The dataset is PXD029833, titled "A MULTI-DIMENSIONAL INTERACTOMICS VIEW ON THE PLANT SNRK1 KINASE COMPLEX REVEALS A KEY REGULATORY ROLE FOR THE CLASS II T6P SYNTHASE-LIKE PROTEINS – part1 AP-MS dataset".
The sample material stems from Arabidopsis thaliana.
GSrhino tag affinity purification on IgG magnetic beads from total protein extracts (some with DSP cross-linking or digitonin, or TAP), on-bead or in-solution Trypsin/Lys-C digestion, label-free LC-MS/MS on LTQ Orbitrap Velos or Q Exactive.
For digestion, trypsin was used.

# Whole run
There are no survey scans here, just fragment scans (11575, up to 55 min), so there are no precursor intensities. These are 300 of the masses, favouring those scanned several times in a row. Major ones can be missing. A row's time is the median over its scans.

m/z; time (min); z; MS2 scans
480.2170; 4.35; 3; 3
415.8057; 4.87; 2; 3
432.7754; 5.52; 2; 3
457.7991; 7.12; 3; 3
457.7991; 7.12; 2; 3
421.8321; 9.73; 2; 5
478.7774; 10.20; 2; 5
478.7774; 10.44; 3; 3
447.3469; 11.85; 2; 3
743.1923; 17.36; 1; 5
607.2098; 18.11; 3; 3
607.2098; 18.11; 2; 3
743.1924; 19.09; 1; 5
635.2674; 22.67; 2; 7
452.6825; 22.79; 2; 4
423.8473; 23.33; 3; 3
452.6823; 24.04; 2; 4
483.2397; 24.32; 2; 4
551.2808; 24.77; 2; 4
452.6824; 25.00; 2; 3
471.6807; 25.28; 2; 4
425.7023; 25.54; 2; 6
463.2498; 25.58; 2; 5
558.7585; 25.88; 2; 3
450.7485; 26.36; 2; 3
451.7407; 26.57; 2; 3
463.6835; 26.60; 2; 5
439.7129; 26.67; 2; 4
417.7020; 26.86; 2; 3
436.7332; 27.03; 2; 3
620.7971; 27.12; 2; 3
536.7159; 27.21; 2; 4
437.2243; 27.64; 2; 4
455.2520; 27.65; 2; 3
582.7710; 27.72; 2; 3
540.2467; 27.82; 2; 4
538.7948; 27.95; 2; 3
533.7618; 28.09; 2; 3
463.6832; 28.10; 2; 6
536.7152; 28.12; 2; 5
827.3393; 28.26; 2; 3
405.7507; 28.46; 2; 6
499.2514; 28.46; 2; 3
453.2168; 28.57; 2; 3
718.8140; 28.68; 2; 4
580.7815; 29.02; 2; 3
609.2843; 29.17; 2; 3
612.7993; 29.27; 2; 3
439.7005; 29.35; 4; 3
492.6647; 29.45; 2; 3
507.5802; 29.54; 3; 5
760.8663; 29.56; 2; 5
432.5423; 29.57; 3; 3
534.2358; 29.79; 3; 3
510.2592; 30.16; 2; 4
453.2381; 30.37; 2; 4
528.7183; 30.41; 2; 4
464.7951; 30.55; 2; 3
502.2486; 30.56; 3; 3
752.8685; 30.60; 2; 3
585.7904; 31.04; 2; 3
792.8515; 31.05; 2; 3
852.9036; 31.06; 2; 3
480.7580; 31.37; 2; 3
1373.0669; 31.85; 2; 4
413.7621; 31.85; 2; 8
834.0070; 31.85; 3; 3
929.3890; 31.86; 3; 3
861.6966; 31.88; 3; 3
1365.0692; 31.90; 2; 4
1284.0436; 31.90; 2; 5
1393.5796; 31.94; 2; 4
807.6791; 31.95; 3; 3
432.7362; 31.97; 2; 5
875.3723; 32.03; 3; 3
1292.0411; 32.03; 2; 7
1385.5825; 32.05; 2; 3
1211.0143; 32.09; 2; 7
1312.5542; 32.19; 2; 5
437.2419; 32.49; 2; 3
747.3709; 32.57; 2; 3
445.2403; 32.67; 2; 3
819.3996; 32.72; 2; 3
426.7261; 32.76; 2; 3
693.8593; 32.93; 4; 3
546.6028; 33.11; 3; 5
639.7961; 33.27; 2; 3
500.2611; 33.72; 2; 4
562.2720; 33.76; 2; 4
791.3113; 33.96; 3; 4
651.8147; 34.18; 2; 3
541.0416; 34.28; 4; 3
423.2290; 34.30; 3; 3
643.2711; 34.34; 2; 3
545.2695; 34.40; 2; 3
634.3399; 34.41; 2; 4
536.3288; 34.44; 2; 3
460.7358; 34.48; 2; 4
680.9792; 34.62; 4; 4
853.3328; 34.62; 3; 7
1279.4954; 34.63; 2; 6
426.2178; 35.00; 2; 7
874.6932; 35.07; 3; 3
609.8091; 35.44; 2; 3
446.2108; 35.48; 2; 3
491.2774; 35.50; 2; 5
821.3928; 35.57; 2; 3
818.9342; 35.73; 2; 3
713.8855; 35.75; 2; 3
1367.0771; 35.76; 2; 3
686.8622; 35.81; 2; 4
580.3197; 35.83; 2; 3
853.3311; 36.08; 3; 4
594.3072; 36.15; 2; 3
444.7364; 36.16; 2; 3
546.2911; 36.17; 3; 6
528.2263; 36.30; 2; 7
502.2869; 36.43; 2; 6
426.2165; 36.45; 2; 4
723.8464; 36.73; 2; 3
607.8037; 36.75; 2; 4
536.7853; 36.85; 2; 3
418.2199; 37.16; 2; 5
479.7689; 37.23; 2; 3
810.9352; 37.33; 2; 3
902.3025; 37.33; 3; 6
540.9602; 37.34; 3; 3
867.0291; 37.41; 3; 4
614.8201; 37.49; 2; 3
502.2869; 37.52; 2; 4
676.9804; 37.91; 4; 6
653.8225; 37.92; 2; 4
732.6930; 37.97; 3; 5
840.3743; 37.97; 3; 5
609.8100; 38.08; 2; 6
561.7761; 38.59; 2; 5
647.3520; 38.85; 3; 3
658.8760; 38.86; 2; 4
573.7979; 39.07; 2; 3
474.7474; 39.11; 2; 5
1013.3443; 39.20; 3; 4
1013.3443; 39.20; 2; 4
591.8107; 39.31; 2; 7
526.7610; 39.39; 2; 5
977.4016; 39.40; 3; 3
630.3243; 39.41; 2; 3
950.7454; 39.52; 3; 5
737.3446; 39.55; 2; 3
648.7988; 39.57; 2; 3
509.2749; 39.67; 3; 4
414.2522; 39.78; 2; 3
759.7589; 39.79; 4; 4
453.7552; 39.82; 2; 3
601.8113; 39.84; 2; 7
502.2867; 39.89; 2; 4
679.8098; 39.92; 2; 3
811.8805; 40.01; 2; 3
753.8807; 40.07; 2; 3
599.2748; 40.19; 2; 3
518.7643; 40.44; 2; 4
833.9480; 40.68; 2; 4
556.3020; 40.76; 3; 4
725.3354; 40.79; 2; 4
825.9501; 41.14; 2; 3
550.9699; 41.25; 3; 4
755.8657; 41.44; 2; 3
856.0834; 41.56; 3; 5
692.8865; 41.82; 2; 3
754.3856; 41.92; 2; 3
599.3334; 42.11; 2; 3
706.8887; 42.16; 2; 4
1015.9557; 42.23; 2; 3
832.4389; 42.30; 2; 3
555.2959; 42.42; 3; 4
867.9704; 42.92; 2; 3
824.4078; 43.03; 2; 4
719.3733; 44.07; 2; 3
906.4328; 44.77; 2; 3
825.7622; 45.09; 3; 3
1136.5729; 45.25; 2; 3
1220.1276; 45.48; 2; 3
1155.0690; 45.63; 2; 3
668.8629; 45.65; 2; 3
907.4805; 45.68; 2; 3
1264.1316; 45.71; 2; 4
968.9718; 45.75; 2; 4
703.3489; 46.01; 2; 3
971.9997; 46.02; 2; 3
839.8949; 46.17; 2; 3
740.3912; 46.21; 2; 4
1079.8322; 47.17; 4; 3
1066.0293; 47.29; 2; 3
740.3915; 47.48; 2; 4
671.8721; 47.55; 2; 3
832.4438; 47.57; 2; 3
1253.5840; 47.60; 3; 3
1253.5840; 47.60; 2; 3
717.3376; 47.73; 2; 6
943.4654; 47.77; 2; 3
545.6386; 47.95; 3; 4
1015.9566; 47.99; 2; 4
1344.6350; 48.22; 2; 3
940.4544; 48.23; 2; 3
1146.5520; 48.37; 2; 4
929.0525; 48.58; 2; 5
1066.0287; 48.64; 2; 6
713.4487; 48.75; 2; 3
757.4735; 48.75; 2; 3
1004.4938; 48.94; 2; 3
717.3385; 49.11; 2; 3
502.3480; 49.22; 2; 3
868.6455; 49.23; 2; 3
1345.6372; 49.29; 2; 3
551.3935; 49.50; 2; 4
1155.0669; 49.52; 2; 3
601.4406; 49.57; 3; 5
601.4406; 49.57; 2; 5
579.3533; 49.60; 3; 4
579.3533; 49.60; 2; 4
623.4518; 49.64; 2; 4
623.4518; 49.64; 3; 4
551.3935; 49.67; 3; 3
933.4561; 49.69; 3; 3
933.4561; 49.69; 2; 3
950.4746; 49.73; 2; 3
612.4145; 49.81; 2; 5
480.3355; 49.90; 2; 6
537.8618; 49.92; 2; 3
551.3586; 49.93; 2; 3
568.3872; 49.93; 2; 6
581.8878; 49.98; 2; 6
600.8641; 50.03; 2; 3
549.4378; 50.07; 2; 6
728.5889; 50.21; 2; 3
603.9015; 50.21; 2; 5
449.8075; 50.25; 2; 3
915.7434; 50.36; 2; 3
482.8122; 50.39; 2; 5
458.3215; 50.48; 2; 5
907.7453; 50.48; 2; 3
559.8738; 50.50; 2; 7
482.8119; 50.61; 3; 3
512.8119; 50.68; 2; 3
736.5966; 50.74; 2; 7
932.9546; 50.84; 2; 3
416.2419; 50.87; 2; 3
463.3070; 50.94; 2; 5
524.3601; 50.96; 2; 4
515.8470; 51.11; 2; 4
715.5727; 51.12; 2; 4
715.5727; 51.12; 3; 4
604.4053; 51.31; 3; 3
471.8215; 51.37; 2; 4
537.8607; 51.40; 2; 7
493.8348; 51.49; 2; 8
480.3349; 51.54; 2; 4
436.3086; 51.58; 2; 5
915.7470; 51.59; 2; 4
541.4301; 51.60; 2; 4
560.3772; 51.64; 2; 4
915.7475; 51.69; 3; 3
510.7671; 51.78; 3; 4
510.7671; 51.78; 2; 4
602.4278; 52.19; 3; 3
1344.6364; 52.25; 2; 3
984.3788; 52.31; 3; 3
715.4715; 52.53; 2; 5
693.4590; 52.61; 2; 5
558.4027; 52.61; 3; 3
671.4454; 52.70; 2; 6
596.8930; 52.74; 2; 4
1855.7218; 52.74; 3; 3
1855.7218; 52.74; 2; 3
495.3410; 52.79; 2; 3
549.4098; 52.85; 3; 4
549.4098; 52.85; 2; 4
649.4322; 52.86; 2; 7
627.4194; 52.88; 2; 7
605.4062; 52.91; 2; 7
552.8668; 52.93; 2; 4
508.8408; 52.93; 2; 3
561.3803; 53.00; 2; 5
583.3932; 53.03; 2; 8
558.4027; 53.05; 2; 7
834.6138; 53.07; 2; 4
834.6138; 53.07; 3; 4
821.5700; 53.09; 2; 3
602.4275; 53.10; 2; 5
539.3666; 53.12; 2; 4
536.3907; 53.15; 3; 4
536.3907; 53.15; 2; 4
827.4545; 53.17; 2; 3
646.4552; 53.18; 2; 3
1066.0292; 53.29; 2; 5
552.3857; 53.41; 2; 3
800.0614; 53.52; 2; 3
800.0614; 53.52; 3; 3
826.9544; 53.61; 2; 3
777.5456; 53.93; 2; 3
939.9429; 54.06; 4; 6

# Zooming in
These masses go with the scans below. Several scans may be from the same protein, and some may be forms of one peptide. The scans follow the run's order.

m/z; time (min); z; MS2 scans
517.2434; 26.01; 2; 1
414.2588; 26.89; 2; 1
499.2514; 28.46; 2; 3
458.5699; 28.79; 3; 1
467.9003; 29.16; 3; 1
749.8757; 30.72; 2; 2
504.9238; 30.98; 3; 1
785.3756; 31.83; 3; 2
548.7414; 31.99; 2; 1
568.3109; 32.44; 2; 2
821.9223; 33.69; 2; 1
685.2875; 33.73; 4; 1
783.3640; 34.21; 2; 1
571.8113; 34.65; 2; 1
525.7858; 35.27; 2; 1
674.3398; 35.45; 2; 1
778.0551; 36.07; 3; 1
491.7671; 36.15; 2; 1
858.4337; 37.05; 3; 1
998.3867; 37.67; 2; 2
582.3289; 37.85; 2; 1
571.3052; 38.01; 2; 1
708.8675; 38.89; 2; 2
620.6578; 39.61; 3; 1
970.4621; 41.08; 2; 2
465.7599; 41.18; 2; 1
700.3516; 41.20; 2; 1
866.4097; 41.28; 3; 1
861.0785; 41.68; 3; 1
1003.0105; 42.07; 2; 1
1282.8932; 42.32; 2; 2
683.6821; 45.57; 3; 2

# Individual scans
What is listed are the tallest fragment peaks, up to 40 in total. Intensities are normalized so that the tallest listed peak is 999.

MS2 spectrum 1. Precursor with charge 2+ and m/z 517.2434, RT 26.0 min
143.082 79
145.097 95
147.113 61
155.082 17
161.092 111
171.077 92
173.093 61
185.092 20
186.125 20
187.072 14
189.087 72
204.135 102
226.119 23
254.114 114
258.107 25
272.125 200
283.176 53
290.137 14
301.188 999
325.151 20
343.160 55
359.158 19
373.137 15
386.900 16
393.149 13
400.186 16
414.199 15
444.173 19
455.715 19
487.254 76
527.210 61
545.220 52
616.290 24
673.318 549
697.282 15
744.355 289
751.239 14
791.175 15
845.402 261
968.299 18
Top candidate: STTAGEADPGK
ID confidence: 99%
From: Chorismate synthase (CBE1, Q56YR0)
Ions assigned:
147.113 → y1
204.135 → y2
301.188 → y3
487.254 → y5
616.290 → y6
673.318 → y7
744.355 → y8
845.402 → y9
189.087 → b2
290.137 → b3
186.125 → y2-H2O
283.176 → y3-H2O
414.199 → y9-H2O^2
171.077 → b2-H2O
272.125 → b3-H2O
343.160 → b4-H2O
400.186 → b5-H2O
161.092 → a2
145.097 → internal TA-CO
155.082 → internal PG
173.093 → internal TA
187.072 → internal GE
258.107 → internal AGE
359.158 → internal TAGE
373.137 → internal GEAD

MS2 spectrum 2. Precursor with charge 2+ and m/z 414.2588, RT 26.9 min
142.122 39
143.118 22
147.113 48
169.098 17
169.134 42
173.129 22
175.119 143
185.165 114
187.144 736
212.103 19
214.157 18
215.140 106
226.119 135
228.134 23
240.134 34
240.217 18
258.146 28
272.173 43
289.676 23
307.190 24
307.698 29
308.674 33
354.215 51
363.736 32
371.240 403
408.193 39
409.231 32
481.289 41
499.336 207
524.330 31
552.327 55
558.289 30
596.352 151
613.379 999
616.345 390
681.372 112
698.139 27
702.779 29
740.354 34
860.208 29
Top candidate: no peptide assigned

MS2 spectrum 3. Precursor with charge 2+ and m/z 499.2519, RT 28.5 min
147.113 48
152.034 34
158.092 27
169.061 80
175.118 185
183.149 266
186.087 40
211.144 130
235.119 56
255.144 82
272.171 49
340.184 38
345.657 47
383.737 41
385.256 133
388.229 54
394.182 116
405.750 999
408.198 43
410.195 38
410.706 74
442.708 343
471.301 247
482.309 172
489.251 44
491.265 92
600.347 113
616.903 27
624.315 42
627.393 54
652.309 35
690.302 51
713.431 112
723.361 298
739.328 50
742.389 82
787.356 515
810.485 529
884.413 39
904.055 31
Top candidate: LPPHMM[Oxidation]QK
ID confidence: 50%
Other candidates: LPPHM[Oxidation]MQK (40%)
Localization is not certain.
From: Chorismate synthase (CBE1, Q56YR0)
Ions assigned (top candidate):
147.113 → y1
690.302 → y5
345.657 → y5^2
787.356 → y6
394.182 → y6^2
884.413 → y7
442.708 → y7^2
211.144 → b2
489.251 → y4-CH4SO
723.361 → y6-CH4SO
410.706 → y7-CH4SO^2
183.149 → a2

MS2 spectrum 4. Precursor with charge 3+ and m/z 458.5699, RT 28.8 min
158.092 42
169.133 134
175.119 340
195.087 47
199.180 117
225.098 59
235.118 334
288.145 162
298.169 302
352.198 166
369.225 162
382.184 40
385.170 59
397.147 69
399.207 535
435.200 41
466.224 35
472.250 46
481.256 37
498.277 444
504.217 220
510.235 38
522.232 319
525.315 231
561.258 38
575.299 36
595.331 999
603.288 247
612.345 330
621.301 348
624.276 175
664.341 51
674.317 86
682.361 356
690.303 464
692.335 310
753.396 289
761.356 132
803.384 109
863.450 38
Top candidate: HPAESVASPVSHR
ID confidence: 99%
From: SNF1-related protein kinase catalytic subunit alpha KIN10 (KIN10, Q38997)
Ions assigned:
175.119 → y1
399.207 → y3
498.277 → y4
595.331 → y5
298.169 → y5^2
682.361 → y6
753.396 → y7
235.118 → b2
435.200 → b4
522.232 → b5
621.301 → b6
692.335 → b7
158.092 → y1-NH3
382.184 → y3-NH3
481.256 → y4-NH3
288.145 → b3-H2O
504.217 → b5-H2O
603.288 → b6-H2O
674.317 → b7-H2O
761.356 → b8-H2O
664.341 → a7
225.098 → internal SH
385.170 → internal PAES

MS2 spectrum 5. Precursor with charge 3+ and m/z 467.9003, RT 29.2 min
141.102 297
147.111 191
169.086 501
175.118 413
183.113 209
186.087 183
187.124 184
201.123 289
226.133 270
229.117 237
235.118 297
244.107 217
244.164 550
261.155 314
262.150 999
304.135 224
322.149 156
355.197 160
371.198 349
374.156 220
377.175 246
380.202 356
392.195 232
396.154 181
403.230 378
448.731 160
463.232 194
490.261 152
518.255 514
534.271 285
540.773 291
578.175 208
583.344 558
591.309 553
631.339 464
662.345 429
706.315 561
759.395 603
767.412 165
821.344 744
Top candidate: SPHPSHQIDVER
ID confidence: 99%
From: Mediator of RNA polymerase II transcription subunit 28 (MED28, Q9LFA5)
Ions assigned:
175.118 → y1
403.230 → y3
518.255 → y4
631.339 → y5
759.395 → y6
380.202 → y6^2
448.731 → y7^2
540.773 → y9^2
322.149 → b3
371.198 → y6-H2O^2
377.175 → b7-H2O^2

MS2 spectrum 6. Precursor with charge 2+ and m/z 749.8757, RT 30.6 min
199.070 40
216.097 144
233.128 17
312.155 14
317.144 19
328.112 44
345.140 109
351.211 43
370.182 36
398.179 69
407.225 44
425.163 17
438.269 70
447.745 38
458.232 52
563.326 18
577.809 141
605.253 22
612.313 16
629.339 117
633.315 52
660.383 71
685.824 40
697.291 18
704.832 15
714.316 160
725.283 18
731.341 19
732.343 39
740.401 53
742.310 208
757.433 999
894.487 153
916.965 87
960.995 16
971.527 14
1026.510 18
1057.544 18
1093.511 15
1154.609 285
Top candidate: TNEPYHPPRPYK
ID confidence: 99%
From: Chorismate synthase (CBE1, Q56YR0)
Ions assigned:
407.225 → y3
563.326 → y4
660.383 → y5
757.433 → y6
894.487 → y7
447.745 → y7^2
1057.544 → y8
1154.609 → y9
577.809 → y9^2
216.097 → b2
345.140 → b3
605.253 → b5
742.310 → b6
740.401 → y6-NH3
633.315 → y10-H2O^2
199.070 → b2-NH3
328.112 → b3-NH3
425.163 → b4-NH3
725.283 → b6-NH3
317.144 → a3
714.316 → a6
351.211 → internal PPR
398.179 → internal PYH

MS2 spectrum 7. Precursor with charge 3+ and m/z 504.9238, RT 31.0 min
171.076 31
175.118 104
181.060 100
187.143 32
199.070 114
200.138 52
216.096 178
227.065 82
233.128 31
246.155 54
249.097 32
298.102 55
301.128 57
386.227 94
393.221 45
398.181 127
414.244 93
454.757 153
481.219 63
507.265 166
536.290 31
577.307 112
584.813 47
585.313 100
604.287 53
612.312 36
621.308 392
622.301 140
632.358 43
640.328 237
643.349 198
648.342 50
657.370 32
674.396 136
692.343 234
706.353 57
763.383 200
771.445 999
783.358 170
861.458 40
Against scan 6, this peptide measures about 14.01 Da heavier. Recurring here: scan 6's b2. Shifted by that mass, divided by the ion's charge: that scan's y5 to 674.396, y6 to 771.445, y7^2 to 454.757, y9^2 to 584.813.
Top candidate: TNEPYHPPR[Methyl]PYK
ID confidence: 80%
Other candidates: TNEPYHPPRPYK[Methyl] (5%)
Localization is not certain.
From: Chorismate synthase (CBE1, Q56YR0)
Ions assigned (top candidate):
674.396 → y5
771.445 → y6
386.227 → y6^2
454.757 → y7^2
536.290 → y8^2
584.813 → y9^2
706.353 → y11^2
216.096 → b2
657.370 → y5-NH3
640.328 → y10-H2O^2
199.070 → b2-NH3
301.128 → internal YH
398.181 → internal PYH

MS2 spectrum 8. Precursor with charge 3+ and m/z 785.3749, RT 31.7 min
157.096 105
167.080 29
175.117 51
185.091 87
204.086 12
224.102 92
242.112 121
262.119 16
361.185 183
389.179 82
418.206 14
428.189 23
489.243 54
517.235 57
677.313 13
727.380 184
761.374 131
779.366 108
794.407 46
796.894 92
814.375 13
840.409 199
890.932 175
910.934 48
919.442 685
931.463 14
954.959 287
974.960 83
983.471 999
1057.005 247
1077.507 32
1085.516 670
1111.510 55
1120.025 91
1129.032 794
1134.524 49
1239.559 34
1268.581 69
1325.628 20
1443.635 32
Top candidate: PSGFGAGTSAPRPQSNDSHQLSR
ID confidence: 99%
From: Chorismate synthase (CBE1, Q56YR0)
Ions assigned:
175.117 → y1
727.380 → y6
1268.581 → y11
761.374 → y13^2
796.894 → y14^2
840.409 → y15^2
890.932 → y16^2
919.442 → y17^2
954.959 → y18^2
983.471 → y19^2
1057.005 → y20^2
1085.516 → y21^2
1129.032 → y22^2
185.091 → b2
242.112 → b3
389.179 → b4
517.235 → b6
814.375 → b17^2
910.934 → y17-NH3^2
974.960 → y19-NH3^2
1120.025 → y22-H2O^2
167.080 → b2-H2O
224.102 → b3-H2O
428.189 → b5-H2O
157.096 → a2
361.185 → a4
489.243 → a6
779.366 → p-H2O^3
262.119 → internal GFG

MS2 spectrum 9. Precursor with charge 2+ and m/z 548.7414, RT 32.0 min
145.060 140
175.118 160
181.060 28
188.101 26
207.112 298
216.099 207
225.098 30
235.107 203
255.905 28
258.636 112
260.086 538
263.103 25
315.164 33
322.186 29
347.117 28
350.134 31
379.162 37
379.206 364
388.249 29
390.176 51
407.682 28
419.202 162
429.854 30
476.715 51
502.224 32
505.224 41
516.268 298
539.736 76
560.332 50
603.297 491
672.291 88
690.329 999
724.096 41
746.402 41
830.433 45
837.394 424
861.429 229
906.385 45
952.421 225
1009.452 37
Top candidate: SGDFSSHGFR
ID confidence: 99%
From: Chorismate synthase (CBE1, Q56YR0)
Ions assigned:
175.118 → y1
322.186 → y2
379.206 → y3
516.268 → y4
603.297 → y5
690.329 → y6
837.394 → y7
419.202 → y7^2
952.421 → y8
476.715 → y8^2
1009.452 → y9
505.224 → y9^2
145.060 → b2
260.086 → b3
539.736 → p-H2O^2
207.112 → internal FS-CO
225.098 → internal SH
235.107 → internal FS
263.103 → internal DF
350.134 → internal DFS

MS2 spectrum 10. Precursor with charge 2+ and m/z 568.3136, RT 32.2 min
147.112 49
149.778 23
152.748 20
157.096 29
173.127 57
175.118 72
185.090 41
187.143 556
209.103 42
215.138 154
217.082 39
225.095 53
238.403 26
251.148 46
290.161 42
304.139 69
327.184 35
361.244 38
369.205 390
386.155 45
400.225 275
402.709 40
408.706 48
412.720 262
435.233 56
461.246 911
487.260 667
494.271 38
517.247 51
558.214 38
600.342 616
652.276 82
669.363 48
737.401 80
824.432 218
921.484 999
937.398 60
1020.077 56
Top candidate: TLPSHLSPGAR
ID confidence: 99%
From: SNF1-related protein kinase catalytic subunit alpha KIN10 (KIN10, Q38997)
Ions assigned:
175.118 → y1
400.225 → y4
487.260 → y5
600.342 → y6
737.401 → y7
369.205 → y7^2
824.432 → y8
412.720 → y8^2
921.484 → y9
461.246 → y9^2
215.138 → b2
187.143 → a2
157.096 → internal PS-CO
185.090 → internal PS
225.095 → internal SH
251.148 → internal HL
435.233 → internal LPSH

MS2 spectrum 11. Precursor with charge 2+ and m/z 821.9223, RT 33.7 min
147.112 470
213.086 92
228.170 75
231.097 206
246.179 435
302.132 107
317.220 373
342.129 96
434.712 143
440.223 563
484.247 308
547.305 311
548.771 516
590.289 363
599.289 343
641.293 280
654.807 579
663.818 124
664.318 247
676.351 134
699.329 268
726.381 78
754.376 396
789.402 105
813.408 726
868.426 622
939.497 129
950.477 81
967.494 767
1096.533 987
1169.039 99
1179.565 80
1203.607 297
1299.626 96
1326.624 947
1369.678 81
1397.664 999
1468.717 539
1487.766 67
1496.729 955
Top candidate: RPADNSINVETEAVK
ID confidence: 99%
From: GBF-interacting protein 1 N-terminal domain-containing protein (Q9LVK1)
Ions assigned:
147.112 → y1
246.179 → y2
317.220 → y3
547.305 → y5
676.351 → y6
1203.607 → y11
440.223 → b4
641.293 → b6
754.376 → b7
868.426 → b8
434.712 → b8^2
967.494 → b9
484.247 → b9^2
1096.533 → b10
548.771 → b10^2
599.289 → b11^2
1326.624 → b12
663.818 → b12^2
1397.664 → b13
699.329 → b13^2
1496.729 → b14
228.170 → y2-H2O
1468.717 → y14-H2O
950.477 → b9-NH3
1179.565 → b11-H2O
590.289 → b11-H2O^2
654.807 → b12-H2O^2
726.381 → a7
939.497 → a9
813.408 → p-NH3^2
213.086 → internal ET-H2O
231.097 → internal ET
302.132 → internal TEA

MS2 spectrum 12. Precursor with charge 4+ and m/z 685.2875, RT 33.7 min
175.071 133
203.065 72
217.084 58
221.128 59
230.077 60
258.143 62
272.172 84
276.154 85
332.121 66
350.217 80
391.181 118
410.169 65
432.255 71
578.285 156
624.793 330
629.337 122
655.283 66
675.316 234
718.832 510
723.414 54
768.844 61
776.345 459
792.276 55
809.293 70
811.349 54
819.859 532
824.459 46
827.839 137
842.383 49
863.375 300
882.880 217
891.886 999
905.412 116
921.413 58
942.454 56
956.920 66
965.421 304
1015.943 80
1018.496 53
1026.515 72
Top candidate: DSFNDETFGSSDSTSEDRAEEERK
ID confidence: 90%
From: Chorismate synthase (CBE1, Q56YR0)
Ions assigned:
432.255 → y3
624.793 → y10^2
675.316 → y11^2
718.832 → y12^2
776.345 → y13^2
819.859 → y14^2
863.375 → y15^2
891.886 → y16^2
965.421 → y17^2
1015.943 → y18^2
203.065 → b2
809.293 → b7
811.349 → y14-NH3^2
882.880 → y16-H2O^2
332.121 → b3-H2O
175.071 → a2
230.077 → internal ND

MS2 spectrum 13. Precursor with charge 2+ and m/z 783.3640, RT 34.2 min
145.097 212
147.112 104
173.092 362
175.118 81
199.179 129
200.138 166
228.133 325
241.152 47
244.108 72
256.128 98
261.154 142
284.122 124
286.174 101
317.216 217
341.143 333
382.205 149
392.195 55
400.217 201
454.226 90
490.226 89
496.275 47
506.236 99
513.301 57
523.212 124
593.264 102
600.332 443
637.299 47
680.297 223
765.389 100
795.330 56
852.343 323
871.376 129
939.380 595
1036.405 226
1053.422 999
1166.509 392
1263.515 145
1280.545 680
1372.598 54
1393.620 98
Top candidate: TAINLNSGDSSNMNK
ID confidence: 99%
From: Chorismate synthase (CBE1, Q56YR0)
Ions assigned:
147.112 → y1
261.154 → y2
392.195 → y3
506.236 → y4
593.264 → y5
680.297 → y6
795.330 → y7
852.343 → y8
939.380 → y9
1053.422 → y10
1166.509 → y11
1280.545 → y12
1393.620 → y13
173.092 → b2
286.174 → b3
400.217 → b4
513.301 → b5
1036.405 → y10-NH3
1263.515 → y12-NH3
382.205 → b4-H2O
496.275 → b5-NH3
145.097 → a2
200.138 → internal IN-CO
228.133 → internal IN

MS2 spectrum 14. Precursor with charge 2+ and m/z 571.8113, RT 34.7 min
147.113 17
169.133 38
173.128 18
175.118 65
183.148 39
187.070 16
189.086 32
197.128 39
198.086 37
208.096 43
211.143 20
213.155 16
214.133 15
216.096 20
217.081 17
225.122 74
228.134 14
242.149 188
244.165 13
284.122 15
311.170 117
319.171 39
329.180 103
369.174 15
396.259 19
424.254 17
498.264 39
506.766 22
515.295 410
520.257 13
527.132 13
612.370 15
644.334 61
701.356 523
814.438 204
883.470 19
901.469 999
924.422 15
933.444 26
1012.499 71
Top candidate: LQSIGEPVSGR
ID confidence: 99%
From: Chorismate synthase (CBE1, Q56YR0)
Ions assigned:
175.118 → y1
319.171 → y3
515.295 → y5
644.334 → y6
701.356 → y7
814.438 → y8
901.469 → y9
242.149 → b2
329.180 → b3
498.264 → y5-NH3
1012.499 → y10-NH3
225.122 → b2-NH3
311.170 → b3-H2O
424.254 → b4-H2O
169.133 → internal PV-CO
187.070 → internal GE
197.128 → internal PV
198.086 → internal QS-H2O
216.096 → internal QS
284.122 → internal GEP

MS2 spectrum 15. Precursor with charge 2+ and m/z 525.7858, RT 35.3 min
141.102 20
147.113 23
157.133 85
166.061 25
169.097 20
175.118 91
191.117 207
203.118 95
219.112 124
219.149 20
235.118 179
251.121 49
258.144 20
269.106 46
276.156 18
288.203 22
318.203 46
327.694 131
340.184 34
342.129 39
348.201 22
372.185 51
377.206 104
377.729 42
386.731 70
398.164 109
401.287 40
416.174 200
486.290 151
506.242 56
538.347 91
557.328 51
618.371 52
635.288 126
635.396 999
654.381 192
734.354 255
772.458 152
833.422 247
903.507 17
Top candidate: FMHPHIIR
ID confidence: 99%
From: SNF1-related protein kinase catalytic subunit alpha KIN10 (KIN10, Q38997) (or a close relative)
Ions assigned:
175.118 → y1
288.203 → y2
401.287 → y3
538.347 → y4
635.396 → y5
318.203 → y5^2
772.458 → y6
386.731 → y6^2
903.507 → y7
416.174 → b3
618.371 → y5-NH3
398.164 → b3-H2O
251.121 → a2
235.118 → internal HP
269.106 → internal MH
348.201 → internal PHI

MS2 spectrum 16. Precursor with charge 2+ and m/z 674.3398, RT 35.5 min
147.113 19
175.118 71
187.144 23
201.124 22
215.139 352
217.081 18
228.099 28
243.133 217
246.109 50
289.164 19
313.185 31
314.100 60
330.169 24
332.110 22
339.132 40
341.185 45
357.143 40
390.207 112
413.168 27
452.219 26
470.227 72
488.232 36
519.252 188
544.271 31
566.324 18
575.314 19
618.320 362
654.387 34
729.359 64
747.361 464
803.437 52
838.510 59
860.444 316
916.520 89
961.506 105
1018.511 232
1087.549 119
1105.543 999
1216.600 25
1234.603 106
Top candidate: LESGTLEVETNR
ID confidence: 99%
From: Transcription or splicing factor-like protein (Q9LHC3)
Ions assigned:
175.118 → y1
289.164 → y2
390.207 → y3
519.252 → y4
618.320 → y5
747.361 → y6
860.444 → y7
961.506 → y8
1018.511 → y9
1105.543 → y10
1234.603 → y11
243.133 → b2
330.169 → b3
488.232 → b5
729.359 → y6-H2O
1087.549 → y10-H2O
544.271 → y10-H2O^2
470.227 → b5-H2O
215.139 → a2
217.081 → internal ES
228.099 → internal SGT-H2O
246.109 → internal SGT

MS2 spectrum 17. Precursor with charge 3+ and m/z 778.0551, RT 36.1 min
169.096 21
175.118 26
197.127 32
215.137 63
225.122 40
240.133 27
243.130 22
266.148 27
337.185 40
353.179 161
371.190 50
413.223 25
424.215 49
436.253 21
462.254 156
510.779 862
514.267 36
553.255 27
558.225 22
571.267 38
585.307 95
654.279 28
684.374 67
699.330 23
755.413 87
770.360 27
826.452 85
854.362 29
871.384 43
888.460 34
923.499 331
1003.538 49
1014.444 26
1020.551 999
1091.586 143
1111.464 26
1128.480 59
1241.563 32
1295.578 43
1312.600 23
Top candidate: ELQAEQNNSNLAPPAAVATHTR
ID confidence: 99%
From: Probable splicing factor 3A subunit 1 (At1g14650, Q8RXF1)
Ions assigned:
175.118 → y1
413.223 → y3
514.267 → y4
585.307 → y5
684.374 → y6
755.413 → y7
826.452 → y8
923.499 → y9
462.254 → y9^2
1020.551 → y10
510.779 → y10^2
1091.586 → y11
243.130 → b2
371.190 → b3
571.267 → b5
699.330 → b6
1014.444 → b9
1128.480 → b10
1241.563 → b11
1312.600 → b12
1003.538 → y10-NH3
225.122 → b2-H2O
353.179 → b3-H2O
424.215 → b4-H2O
553.255 → b5-H2O
1111.464 → b10-NH3
1295.578 → b12-NH3
215.137 → a2
169.096 → internal AP
240.133 → internal PAA
266.148 → internal APP
337.185 → internal APPA
436.253 → internal PPAAV

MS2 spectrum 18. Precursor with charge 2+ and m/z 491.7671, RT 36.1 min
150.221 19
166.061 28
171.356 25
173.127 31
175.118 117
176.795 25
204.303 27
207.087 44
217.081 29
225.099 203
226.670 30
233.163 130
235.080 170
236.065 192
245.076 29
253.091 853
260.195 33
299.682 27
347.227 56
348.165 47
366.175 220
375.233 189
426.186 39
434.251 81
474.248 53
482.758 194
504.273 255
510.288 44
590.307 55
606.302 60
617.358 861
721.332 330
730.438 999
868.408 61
Top candidate: N[Deamidated]HLIESLR
ID confidence: 99%
From: SNF1-related protein kinase catalytic subunit alpha KIN10 (KIN10, Q38997)
Ions assigned:
175.118 → y1
375.233 → y3
504.273 → y4
617.358 → y5
730.438 → y6
434.251 → y7^2
253.091 → b2
366.175 → b3
348.165 → b6^2
235.080 → b2-H2O
236.065 → b2-NH3
225.099 → a2
482.758 → p-H2O^2
217.081 → internal ES

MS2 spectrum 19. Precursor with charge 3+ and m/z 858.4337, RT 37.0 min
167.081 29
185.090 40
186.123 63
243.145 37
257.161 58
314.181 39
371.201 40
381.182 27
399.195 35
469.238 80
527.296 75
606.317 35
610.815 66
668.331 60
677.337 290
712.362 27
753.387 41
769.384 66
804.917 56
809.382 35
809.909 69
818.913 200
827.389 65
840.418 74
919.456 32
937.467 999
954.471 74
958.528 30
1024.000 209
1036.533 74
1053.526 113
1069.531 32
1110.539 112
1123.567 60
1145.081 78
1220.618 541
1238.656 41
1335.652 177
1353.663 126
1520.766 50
Top candidate: GGGLGGKPSENVGKDPSVPSFSGSSIR
ID confidence: 99%
From: GBF-interacting protein 1 N-terminal domain-containing protein (Q9LVK1)
Ions assigned:
606.317 → y6
753.387 → y7
937.467 → y9
469.238 → y9^2
1036.533 → y10
1123.567 → y11
1220.618 → y12
610.815 → y12^2
1335.652 → y13
668.331 → y13^2
1520.766 → y15
1024.000 → y20^2
1145.081 → y23^2
399.195 → b6
527.296 → b7
840.418 → b10
954.471 → b11
1053.526 → b12
1110.539 → b13
1238.656 → b14
1353.663 → b15
677.337 → b15^2
769.384 → b17^2
818.913 → b18^2
919.456 → y9-H2O
381.182 → b6-H2O
809.909 → b18-H2O^2
371.201 → a6
167.081 → internal PS-H2O
185.090 → internal PS
186.123 → internal GK
243.145 → internal GGK

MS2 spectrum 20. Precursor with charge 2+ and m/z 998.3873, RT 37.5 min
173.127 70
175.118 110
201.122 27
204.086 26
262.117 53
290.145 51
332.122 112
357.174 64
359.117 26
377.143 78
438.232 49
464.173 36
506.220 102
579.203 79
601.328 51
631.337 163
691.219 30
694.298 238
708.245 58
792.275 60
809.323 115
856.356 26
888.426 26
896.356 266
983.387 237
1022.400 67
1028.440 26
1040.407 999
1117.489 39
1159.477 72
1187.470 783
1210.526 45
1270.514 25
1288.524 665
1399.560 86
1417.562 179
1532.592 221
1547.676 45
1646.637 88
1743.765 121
Top candidate: DSFNDETFGSSDSTSEDR
ID confidence: 99%
From: Chorismate synthase (CBE1, Q56YR0)
Ions assigned:
175.118 → y1
290.145 → y2
506.220 → y4
694.298 → y6
809.323 → y7
896.356 → y8
983.387 → y9
1040.407 → y10
1288.524 → y12
1417.562 → y13
1532.592 → y14
1646.637 → y15
464.173 → b4
579.203 → b5
708.245 → b6
1022.400 → y10-H2O
1270.514 → y12-H2O
1399.560 → y13-H2O
332.122 → b3-H2O
691.219 → b6-NH3
262.117 → internal FN
359.117 → internal NDE
377.143 → internal FND

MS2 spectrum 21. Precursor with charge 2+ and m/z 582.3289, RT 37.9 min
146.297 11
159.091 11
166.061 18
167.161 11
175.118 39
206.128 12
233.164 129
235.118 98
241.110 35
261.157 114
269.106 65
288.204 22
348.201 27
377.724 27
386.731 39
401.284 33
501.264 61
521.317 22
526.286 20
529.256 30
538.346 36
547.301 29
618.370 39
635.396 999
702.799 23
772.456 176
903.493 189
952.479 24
Relative to scan 15, this peptide measures about 113.09 Da heavier. Recurring here: scan 15's y1, y2, y3, y4, y5, y6, y6^2 and y7. Shifted by that mass: scan 15's b3 to 529.256 (b4 here).
Top candidate: LFMHPHIIR
ID confidence: 75%
Other candidates: FLMHPHIIR (20%)
Another sequence also explains some of the peaks.
From: SNF1-related protein kinase catalytic subunit alpha KIN10 (KIN10, Q38997) (or a close relative), if the peptide is right
Ions assigned (top candidate):
175.118 → y1
288.204 → y2
401.284 → y3
538.346 → y4
635.396 → y5
772.456 → y6
386.731 → y6^2
903.493 → y7
261.157 → b2
529.256 → b4
521.317 → y4-NH3
618.370 → y5-NH3
233.164 → a2
501.264 → a4
235.118 → internal HP
241.110 → internal MH-CO
269.106 → internal MH
348.201 → internal PHI

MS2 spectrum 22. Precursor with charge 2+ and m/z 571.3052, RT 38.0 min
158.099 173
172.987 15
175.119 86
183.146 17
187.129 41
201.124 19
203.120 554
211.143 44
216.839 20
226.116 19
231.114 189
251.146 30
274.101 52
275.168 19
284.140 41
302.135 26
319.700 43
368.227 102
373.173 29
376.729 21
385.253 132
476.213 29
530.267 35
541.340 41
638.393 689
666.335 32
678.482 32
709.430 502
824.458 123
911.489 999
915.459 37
Top candidate: MVSDAPGVPLR
ID confidence: 99%
From: Chorismate synthase (CBE1, Q56YR0)
Ions assigned:
175.119 → y1
385.253 → y3
541.340 → y5
638.393 → y6
319.700 → y6^2
709.430 → y7
824.458 → y8
911.489 → y9
231.114 → b2
368.227 → y3-NH3
203.120 → a2
183.146 → internal PL-CO
211.143 → internal PL
226.116 → internal APG
274.101 → internal SDA
302.135 → internal VSD

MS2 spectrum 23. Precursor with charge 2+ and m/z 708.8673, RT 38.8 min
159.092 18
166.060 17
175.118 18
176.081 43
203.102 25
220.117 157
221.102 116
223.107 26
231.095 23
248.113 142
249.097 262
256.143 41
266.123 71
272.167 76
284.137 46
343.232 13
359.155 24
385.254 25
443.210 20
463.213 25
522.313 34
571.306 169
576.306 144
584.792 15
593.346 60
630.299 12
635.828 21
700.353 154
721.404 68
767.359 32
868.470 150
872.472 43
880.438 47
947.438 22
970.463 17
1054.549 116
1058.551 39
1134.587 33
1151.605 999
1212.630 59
Top candidate: QHPWFQAHLPR
ID confidence: 99%
From: SNF1-related protein kinase catalytic subunit alpha KIN10 (KIN10, Q38997)
Ions assigned:
175.118 → y1
272.167 → y2
385.254 → y3
522.313 → y4
593.346 → y5
721.404 → y6
868.470 → y7
1054.549 → y8
1151.605 → y9
576.306 → y9^2
266.123 → b2
1134.587 → y9-NH3
248.113 → b2-H2O
249.097 → b2-NH3
700.353 → p-NH3^2
256.143 → internal PW-CO
284.137 → internal PW
630.299 → internal PWFQA
767.359 → internal PWFQAH
159.092 → Imm-W

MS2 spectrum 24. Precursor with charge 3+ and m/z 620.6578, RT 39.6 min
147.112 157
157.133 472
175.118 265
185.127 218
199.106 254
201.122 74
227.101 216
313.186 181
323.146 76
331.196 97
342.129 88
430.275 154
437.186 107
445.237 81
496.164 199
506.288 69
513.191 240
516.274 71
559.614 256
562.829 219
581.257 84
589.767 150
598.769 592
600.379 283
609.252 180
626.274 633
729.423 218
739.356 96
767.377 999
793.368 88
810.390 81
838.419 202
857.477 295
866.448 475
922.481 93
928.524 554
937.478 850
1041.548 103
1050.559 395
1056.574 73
Top candidate: ALPEDGNLLAVGGHANPSK
ID confidence: 99%
From: Chorismate synthase (CBE1, Q56YR0)
Ions assigned:
147.112 → y1
331.196 → y3
445.237 → y4
516.274 → y5
767.377 → y8
866.448 → y9
937.478 → y10
1050.559 → y11
838.419 → y17^2
185.127 → b2
810.390 → b8
313.186 → y3-H2O
793.368 → b8-NH3
157.133 → a2
199.106 → internal PE-CO
227.101 → internal PE
323.146 → internal HAN
342.129 → internal PED
513.191 → internal PEDGN
626.274 → internal PEDGNL

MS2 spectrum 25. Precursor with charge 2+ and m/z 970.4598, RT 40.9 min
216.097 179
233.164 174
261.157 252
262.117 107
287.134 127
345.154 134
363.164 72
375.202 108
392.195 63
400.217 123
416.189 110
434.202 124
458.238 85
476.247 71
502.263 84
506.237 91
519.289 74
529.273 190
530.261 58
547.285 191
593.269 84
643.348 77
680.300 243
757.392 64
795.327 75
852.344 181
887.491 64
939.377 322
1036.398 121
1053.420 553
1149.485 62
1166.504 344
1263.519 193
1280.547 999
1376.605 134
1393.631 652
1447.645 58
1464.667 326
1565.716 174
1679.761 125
Against scan 13, the neutral mass is about 374.19 Da heavier. Shared peaks include that scan's y6, y7, y8, y9, y10, y11, y12 and y13. Moved by the same mass: that scan's b2 to 547.285 (b5 here), b5 to 887.491 (b8 here).
Top candidate: IFNTAINLNSGDSSNMNK
ID confidence: 99%
From: Chorismate synthase (CBE1, Q56YR0)
Ions assigned:
392.195 → y3
506.237 → y4
593.269 → y5
680.300 → y6
795.327 → y7
852.344 → y8
939.377 → y9
1053.420 → y10
1166.504 → y11
1280.547 → y12
1393.631 → y13
1464.667 → y14
1565.716 → y15
261.157 → b2
375.202 → b3
476.247 → b4
547.285 → b5
887.491 → b8
1679.761 → b16
1036.398 → y10-NH3
1149.485 → y11-NH3
1263.519 → y12-NH3
1376.605 → y13-NH3
1447.645 → y14-NH3
458.238 → b4-H2O
529.273 → b5-H2O
530.261 → b5-NH3
643.348 → b6-NH3
233.164 → a2
519.289 → a5
216.097 → internal NT
262.117 → internal FN
287.134 → internal NTA
345.154 → internal FNT-H2O
363.164 → internal FNT
400.217 → internal NTAI
434.202 → internal FNTA

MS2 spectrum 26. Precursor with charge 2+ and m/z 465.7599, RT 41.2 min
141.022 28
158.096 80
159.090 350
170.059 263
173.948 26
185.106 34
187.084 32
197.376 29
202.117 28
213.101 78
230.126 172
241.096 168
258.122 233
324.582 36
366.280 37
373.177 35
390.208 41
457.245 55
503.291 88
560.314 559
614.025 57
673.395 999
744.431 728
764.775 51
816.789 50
Top candidate: WALGLQSR
ID confidence: 99%
From: SNF1-related protein kinase catalytic subunit alpha KIN10 (KIN10, Q38997)
Ions assigned:
390.208 → y3
503.291 → y4
560.314 → y5
673.395 → y6
744.431 → y7
258.122 → b2
373.177 → y3-NH3
230.126 → a2
457.245 → p-NH3^2
159.090 → Imm-W

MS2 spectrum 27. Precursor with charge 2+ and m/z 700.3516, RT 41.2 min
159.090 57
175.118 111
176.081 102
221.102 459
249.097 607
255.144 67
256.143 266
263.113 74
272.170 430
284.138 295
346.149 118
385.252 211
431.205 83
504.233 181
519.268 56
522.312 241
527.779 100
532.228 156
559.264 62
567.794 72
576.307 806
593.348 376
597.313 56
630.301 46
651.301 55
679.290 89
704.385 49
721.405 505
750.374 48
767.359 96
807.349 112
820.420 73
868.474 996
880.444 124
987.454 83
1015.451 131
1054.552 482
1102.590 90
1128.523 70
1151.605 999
Relative to scan 23, the neutral mass is about 17.03 Da lighter. Shared peaks include scan 23's y3, y4, y5, y6, y7, y8, y9 and y9^2. Moved by the same mass: that scan's b2 to 249.097.
Top candidate: [Gln->pyro-Glu]-QHPWFQAHLPR
ID confidence: 99%
From: SNF1-related protein kinase catalytic subunit alpha KIN10 (KIN10, Q38997)
Ions assigned:
175.118 → y1
272.170 → y2
385.252 → y3
522.312 → y4
593.348 → y5
721.405 → y6
868.474 → y7
1054.552 → y8
527.779 → y8^2
1151.605 → y9
576.307 → y9^2
249.097 → b2
346.149 → b3
532.228 → b4
679.290 → b5
807.349 → b6
1015.451 → b8
1128.523 → b9
255.144 → y2-NH3
704.385 → y6-NH3
519.268 → y8-NH3^2
567.794 → y9-NH3^2
221.102 → a2
504.233 → a4
651.301 → a5
987.454 → a8
256.143 → internal PW-CO
284.138 → internal PW
431.205 → internal PWF
559.264 → internal PWFQ
630.301 → internal PWFQA
767.359 → internal PWFQAH
159.090 → Imm-W

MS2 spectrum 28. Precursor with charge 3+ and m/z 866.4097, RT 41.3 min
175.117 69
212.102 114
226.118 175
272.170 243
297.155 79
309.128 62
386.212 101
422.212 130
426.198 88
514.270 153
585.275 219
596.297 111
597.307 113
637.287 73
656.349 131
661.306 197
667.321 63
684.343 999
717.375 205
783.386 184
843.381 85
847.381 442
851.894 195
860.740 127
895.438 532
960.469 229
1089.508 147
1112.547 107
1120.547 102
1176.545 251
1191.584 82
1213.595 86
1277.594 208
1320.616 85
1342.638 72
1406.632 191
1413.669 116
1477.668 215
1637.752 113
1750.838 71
Top candidate: HGNIYVPNPQAETSEIWM[Oxidation]QNPR
ID confidence: 99%
From: GBF-interacting protein 1 N-terminal domain-containing protein (Q9LVK1)
Ions assigned:
175.117 → y1
272.170 → y2
386.212 → y3
514.270 → y4
661.306 → y5
847.381 → y6
960.469 → y7
1089.508 → y8
1176.545 → y9
1277.594 → y10
1406.632 → y11
1477.668 → y12
851.894 → y14^2
309.128 → b3
422.212 → b4
585.275 → b5
684.343 → b6
895.438 → b8
1120.547 → b10
1191.584 → b11
596.297 → b11^2
1320.616 → b12
1637.752 → b15
1750.838 → b16
597.307 → y5-CH4SO
783.386 → y6-CH4SO
1112.547 → y9-CH4SO
1213.595 → y10-CH4SO
1342.638 → y11-CH4SO
1413.669 → y12-CH4SO
843.381 → y14-NH3^2
667.321 → b6-NH3
656.349 → a6
860.740 → p-NH3^3
212.102 → internal PN
226.118 → internal PQ
297.155 → internal PQA
426.198 → internal PQAE
637.287 → internal PNPQAE

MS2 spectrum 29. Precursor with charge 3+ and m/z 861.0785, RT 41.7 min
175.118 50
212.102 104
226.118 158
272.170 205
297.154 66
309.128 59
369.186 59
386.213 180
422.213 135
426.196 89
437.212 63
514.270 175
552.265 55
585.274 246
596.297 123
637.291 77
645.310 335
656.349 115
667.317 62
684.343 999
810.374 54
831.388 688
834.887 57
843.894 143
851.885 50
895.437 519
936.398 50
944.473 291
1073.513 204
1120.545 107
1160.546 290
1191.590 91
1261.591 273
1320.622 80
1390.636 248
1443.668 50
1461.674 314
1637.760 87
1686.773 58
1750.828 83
Against scan 28, the neutral mass is about 15.99 Da lighter. Recurring here: that scan's b11^2, b12, b15, b16, y1, y2, y3 and y4. Moved by the same mass: scan 28's y5 to 645.310, y6 to 831.388, y7 to 944.473, y8 to 1073.513, y9 to 1160.546.
Top candidate: HGNIYVPNPQAETSEIWMQNPR
ID confidence: 99%
From: GBF-interacting protein 1 N-terminal domain-containing protein (Q9LVK1)
Ions assigned:
175.118 → y1
272.170 → y2
386.213 → y3
514.270 → y4
645.310 → y5
831.388 → y6
944.473 → y7
1073.513 → y8
1160.546 → y9
1261.591 → y10
1390.636 → y11
1461.674 → y12
1686.773 → y14
843.894 → y14^2
309.128 → b3
422.213 → b4
585.274 → b5
684.343 → b6
895.437 → b8
1120.545 → b10
1191.590 → b11
596.297 → b11^2
1320.622 → b12
1637.760 → b15
1750.828 → b16
369.186 → y3-NH3
1443.668 → y12-H2O
834.887 → y14-H2O^2
667.317 → b6-NH3
552.265 → b10-NH3^2
810.374 → b15-H2O^2
656.349 → a6
212.102 → internal PN
226.118 → internal PQ
297.154 → internal PQA
426.196 → internal PQAE
437.212 → internal PNPQ
637.291 → internal PNPQAE

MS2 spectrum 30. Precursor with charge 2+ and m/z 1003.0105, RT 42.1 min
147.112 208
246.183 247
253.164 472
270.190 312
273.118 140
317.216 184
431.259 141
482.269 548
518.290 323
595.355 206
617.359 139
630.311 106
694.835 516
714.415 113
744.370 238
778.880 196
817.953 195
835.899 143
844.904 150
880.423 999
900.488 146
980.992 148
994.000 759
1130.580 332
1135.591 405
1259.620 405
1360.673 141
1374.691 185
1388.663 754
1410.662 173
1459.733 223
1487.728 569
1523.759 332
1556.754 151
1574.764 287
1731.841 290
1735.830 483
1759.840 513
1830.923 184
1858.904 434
Top candidate: LRPDIFGTTEEEVSNAVK
ID confidence: 99%
From: Probable splicing factor 3A subunit 1 (At1g14650, Q8RXF1)
Ions assigned:
147.112 → y1
246.183 → y2
317.216 → y3
431.259 → y4
518.290 → y5
617.359 → y6
1410.662 → y13
1523.759 → y14
1735.830 → y16
270.190 → b2
482.269 → b4
595.355 → b5
900.488 → b8
1130.580 → b10
1259.620 → b11
630.311 → b11^2
1388.663 → b12
694.835 → b12^2
1487.728 → b13
744.370 → b13^2
1574.764 → b14
844.904 → b15^2
1759.840 → b16
880.423 → b16^2
1858.904 → b17
253.164 → b2-NH3
1556.754 → b14-H2O
778.880 → b14-H2O^2
835.899 → b15-H2O^2
1360.673 → a12
1459.733 → a13
1731.841 → a16
1830.923 → a17
994.000 → p-H2O^2
273.118 → internal SNA

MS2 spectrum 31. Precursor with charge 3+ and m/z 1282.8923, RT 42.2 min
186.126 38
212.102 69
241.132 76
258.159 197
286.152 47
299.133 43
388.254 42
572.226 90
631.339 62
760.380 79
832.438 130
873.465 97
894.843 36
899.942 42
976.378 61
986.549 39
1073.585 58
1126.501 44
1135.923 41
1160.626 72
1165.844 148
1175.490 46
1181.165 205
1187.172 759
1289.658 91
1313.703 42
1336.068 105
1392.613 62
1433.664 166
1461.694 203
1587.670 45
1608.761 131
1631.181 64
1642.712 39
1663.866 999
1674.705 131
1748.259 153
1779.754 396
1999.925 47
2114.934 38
Top candidate: WVPN[Deamidated]SSADGM[Oxidation]LSNSMHDNNYFGDESSIIENEAAVK picked at isotope +1
ID confidence: 65%
Other candidates: WVPNSSADGM[Oxidation]LSNSMHDNNYFGDESSIIENEAAVK picked at isotope +2 (25%)
The extra dalton could be deamidation or an isotope peak.
From: SNF1-related protein kinase catalytic subunit alpha KIN10 (KIN10, Q38997)
Ions assigned (top candidate):
388.254 → y4
631.339 → y6
760.380 → y7
873.465 → y8
986.549 → y9
1073.585 → y10
1160.626 → y11
1289.658 → y12
1461.694 → y14
1608.761 → y15
1999.925 → y18
2114.934 → y19
1126.501 → y20^2
1336.068 → y24^2
1392.613 → y25^2
1587.670 → y29^2
1631.181 → y30^2
1674.705 → y31^2
286.152 → b2
1175.490 → b11
1642.712 → y31-CH4SO^2
258.159 → a2

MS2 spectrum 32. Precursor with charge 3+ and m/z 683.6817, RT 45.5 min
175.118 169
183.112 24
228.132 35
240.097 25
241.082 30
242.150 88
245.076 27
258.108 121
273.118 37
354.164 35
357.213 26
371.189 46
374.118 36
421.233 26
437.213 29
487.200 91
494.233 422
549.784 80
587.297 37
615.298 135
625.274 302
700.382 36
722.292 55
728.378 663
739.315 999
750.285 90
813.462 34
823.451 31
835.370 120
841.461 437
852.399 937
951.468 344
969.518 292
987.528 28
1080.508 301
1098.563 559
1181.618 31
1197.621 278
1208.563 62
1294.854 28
Top candidate: KIDEEILQEVINMGFDR
ID confidence: 99%
From: SNF1-related protein kinase catalytic subunit alpha KIN10 (KIN10, Q38997)
Ions assigned:
175.118 → y1
437.213 → y3
494.233 → y4
625.274 → y5
739.315 → y6
852.399 → y7
951.468 → y8
1080.508 → y9
1208.563 → y10
357.213 → b3
615.298 → b5
728.378 → b6
841.461 → b7
421.233 → b7^2
969.518 → b8
1098.563 → b9
549.784 → b9^2
1197.621 → b10
273.118 → y2-NH3
722.292 → y6-NH3
835.370 → y7-NH3
823.451 → b7-H2O
587.297 → a5
700.382 → a6
813.462 → a7
228.132 → internal IN
240.097 → internal QE-H2O
242.150 → internal LQ
245.076 → internal DE
258.108 → internal QE
371.189 → internal LQE
374.118 → internal DEE
487.200 → internal IDEE

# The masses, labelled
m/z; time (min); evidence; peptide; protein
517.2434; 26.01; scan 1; STTAGEADPGK; CBE1
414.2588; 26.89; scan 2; unknown; -
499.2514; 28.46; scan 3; LPPHMM[Oxidation]QK (site uncertain); CBE1
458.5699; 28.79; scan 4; HPAESVASPVSHR; KIN10
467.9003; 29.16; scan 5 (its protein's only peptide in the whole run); SPHPSHQIDVER; MED28 (rests on one peptide)
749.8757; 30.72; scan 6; TNEPYHPPRPYK; CBE1
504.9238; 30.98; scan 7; TNEPYHPPR[Methyl]PYK (site uncertain); CBE1
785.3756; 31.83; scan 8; PSGFGAGTSAPRPQSNDSHQLSR; CBE1
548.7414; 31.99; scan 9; SGDFSSHGFR; CBE1
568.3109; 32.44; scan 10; TLPSHLSPGAR; KIN10
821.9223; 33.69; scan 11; RPADNSINVETEAVK; GBF-interacting protein 1 N-terminal domain-containing protein (Q9LVK1)
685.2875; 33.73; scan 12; DSFNDETFGSSDSTSEDRAEEERK; CBE1
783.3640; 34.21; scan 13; TAINLNSGDSSNMNK; CBE1
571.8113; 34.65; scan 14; LQSIGEPVSGR; CBE1
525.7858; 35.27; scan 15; FMHPHIIR; KIN10 (or a close relative)
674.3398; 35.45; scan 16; LESGTLEVETNR; Transcription or splicing factor-like protein (Q9LHC3)
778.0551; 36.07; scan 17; ELQAEQNNSNLAPPAAVATHTR; At1g14650
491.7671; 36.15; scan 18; N[Deamidated]HLIESLR; KIN10
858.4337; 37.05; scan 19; GGGLGGKPSENVGKDPSVPSFSGSSIR; GBF-interacting protein 1 N-terminal domain-containing protein (Q9LVK1)
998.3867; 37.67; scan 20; DSFNDETFGSSDSTSEDR; CBE1
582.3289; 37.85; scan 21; LFMHPHIIR (uncertain); KIN10 (or a close relative), if the peptide is right
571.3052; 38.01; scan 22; MVSDAPGVPLR; CBE1
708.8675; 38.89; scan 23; QHPWFQAHLPR; KIN10
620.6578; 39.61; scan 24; ALPEDGNLLAVGGHANPSK; CBE1
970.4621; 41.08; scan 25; IFNTAINLNSGDSSNMNK; CBE1
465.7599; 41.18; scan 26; WALGLQSR; KIN10
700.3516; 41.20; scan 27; [Gln->pyro-Glu]-QHPWFQAHLPR; KIN10
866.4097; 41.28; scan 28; HGNIYVPNPQAETSEIWM[Oxidation]QNPR; GBF-interacting protein 1 N-terminal domain-containing protein (Q9LVK1)
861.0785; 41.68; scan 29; HGNIYVPNPQAETSEIWMQNPR; GBF-interacting protein 1 N-terminal domain-containing protein (Q9LVK1)
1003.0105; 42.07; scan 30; LRPDIFGTTEEEVSNAVK; At1g14650
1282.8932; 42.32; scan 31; WVPN[Deamidated]SSADGM[Oxidation]LSNSMHDNNYFGDESSIIENEAAVK picked at isotope +1 (uncertain); KIN10
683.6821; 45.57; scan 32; KIDEEILQEVINMGFDR; KIN10

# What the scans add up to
- Scans 1, 3, 6, 7, 8, 9, 12, 13, 14, 20, 22, 24 and 25: 12 peptides of Chorismate synthase (CBE1, Q56YR0). These scans cover residues 73-82, 159-193, 204-227, 445-462, 653-663, 679-689, 691-701, 726-744 and 869-876 of its 991 residues.
- Scans 4, 10, 15, 18, 23, 26, 27, 31 and 32: 8 peptides of SNF1-related protein kinase catalytic subunit alpha KIN10 (KIN10, Q38997). These scans cover residues 74-81, 235-245, 267-277, 292-316, 357-369, 391-398 and 431-465 of its 512 residues. 1 of the peptides could also come from a close relative. Scan 21 may belong here too.
- Scans 11, 19, 28 and 29: 3 peptides of GBF-interacting protein 1 N-terminal domain-containing protein (Q9LVK1). These scans cover residues 263-289, 385-399 and 728-749 of its 870 residues.
- Scans 17 and 30: 2 peptides of Probable splicing factor 3A subunit 1 (At1g14650, Q8RXF1). These scans cover residues 36-57 and 471-488 of its 785 residues.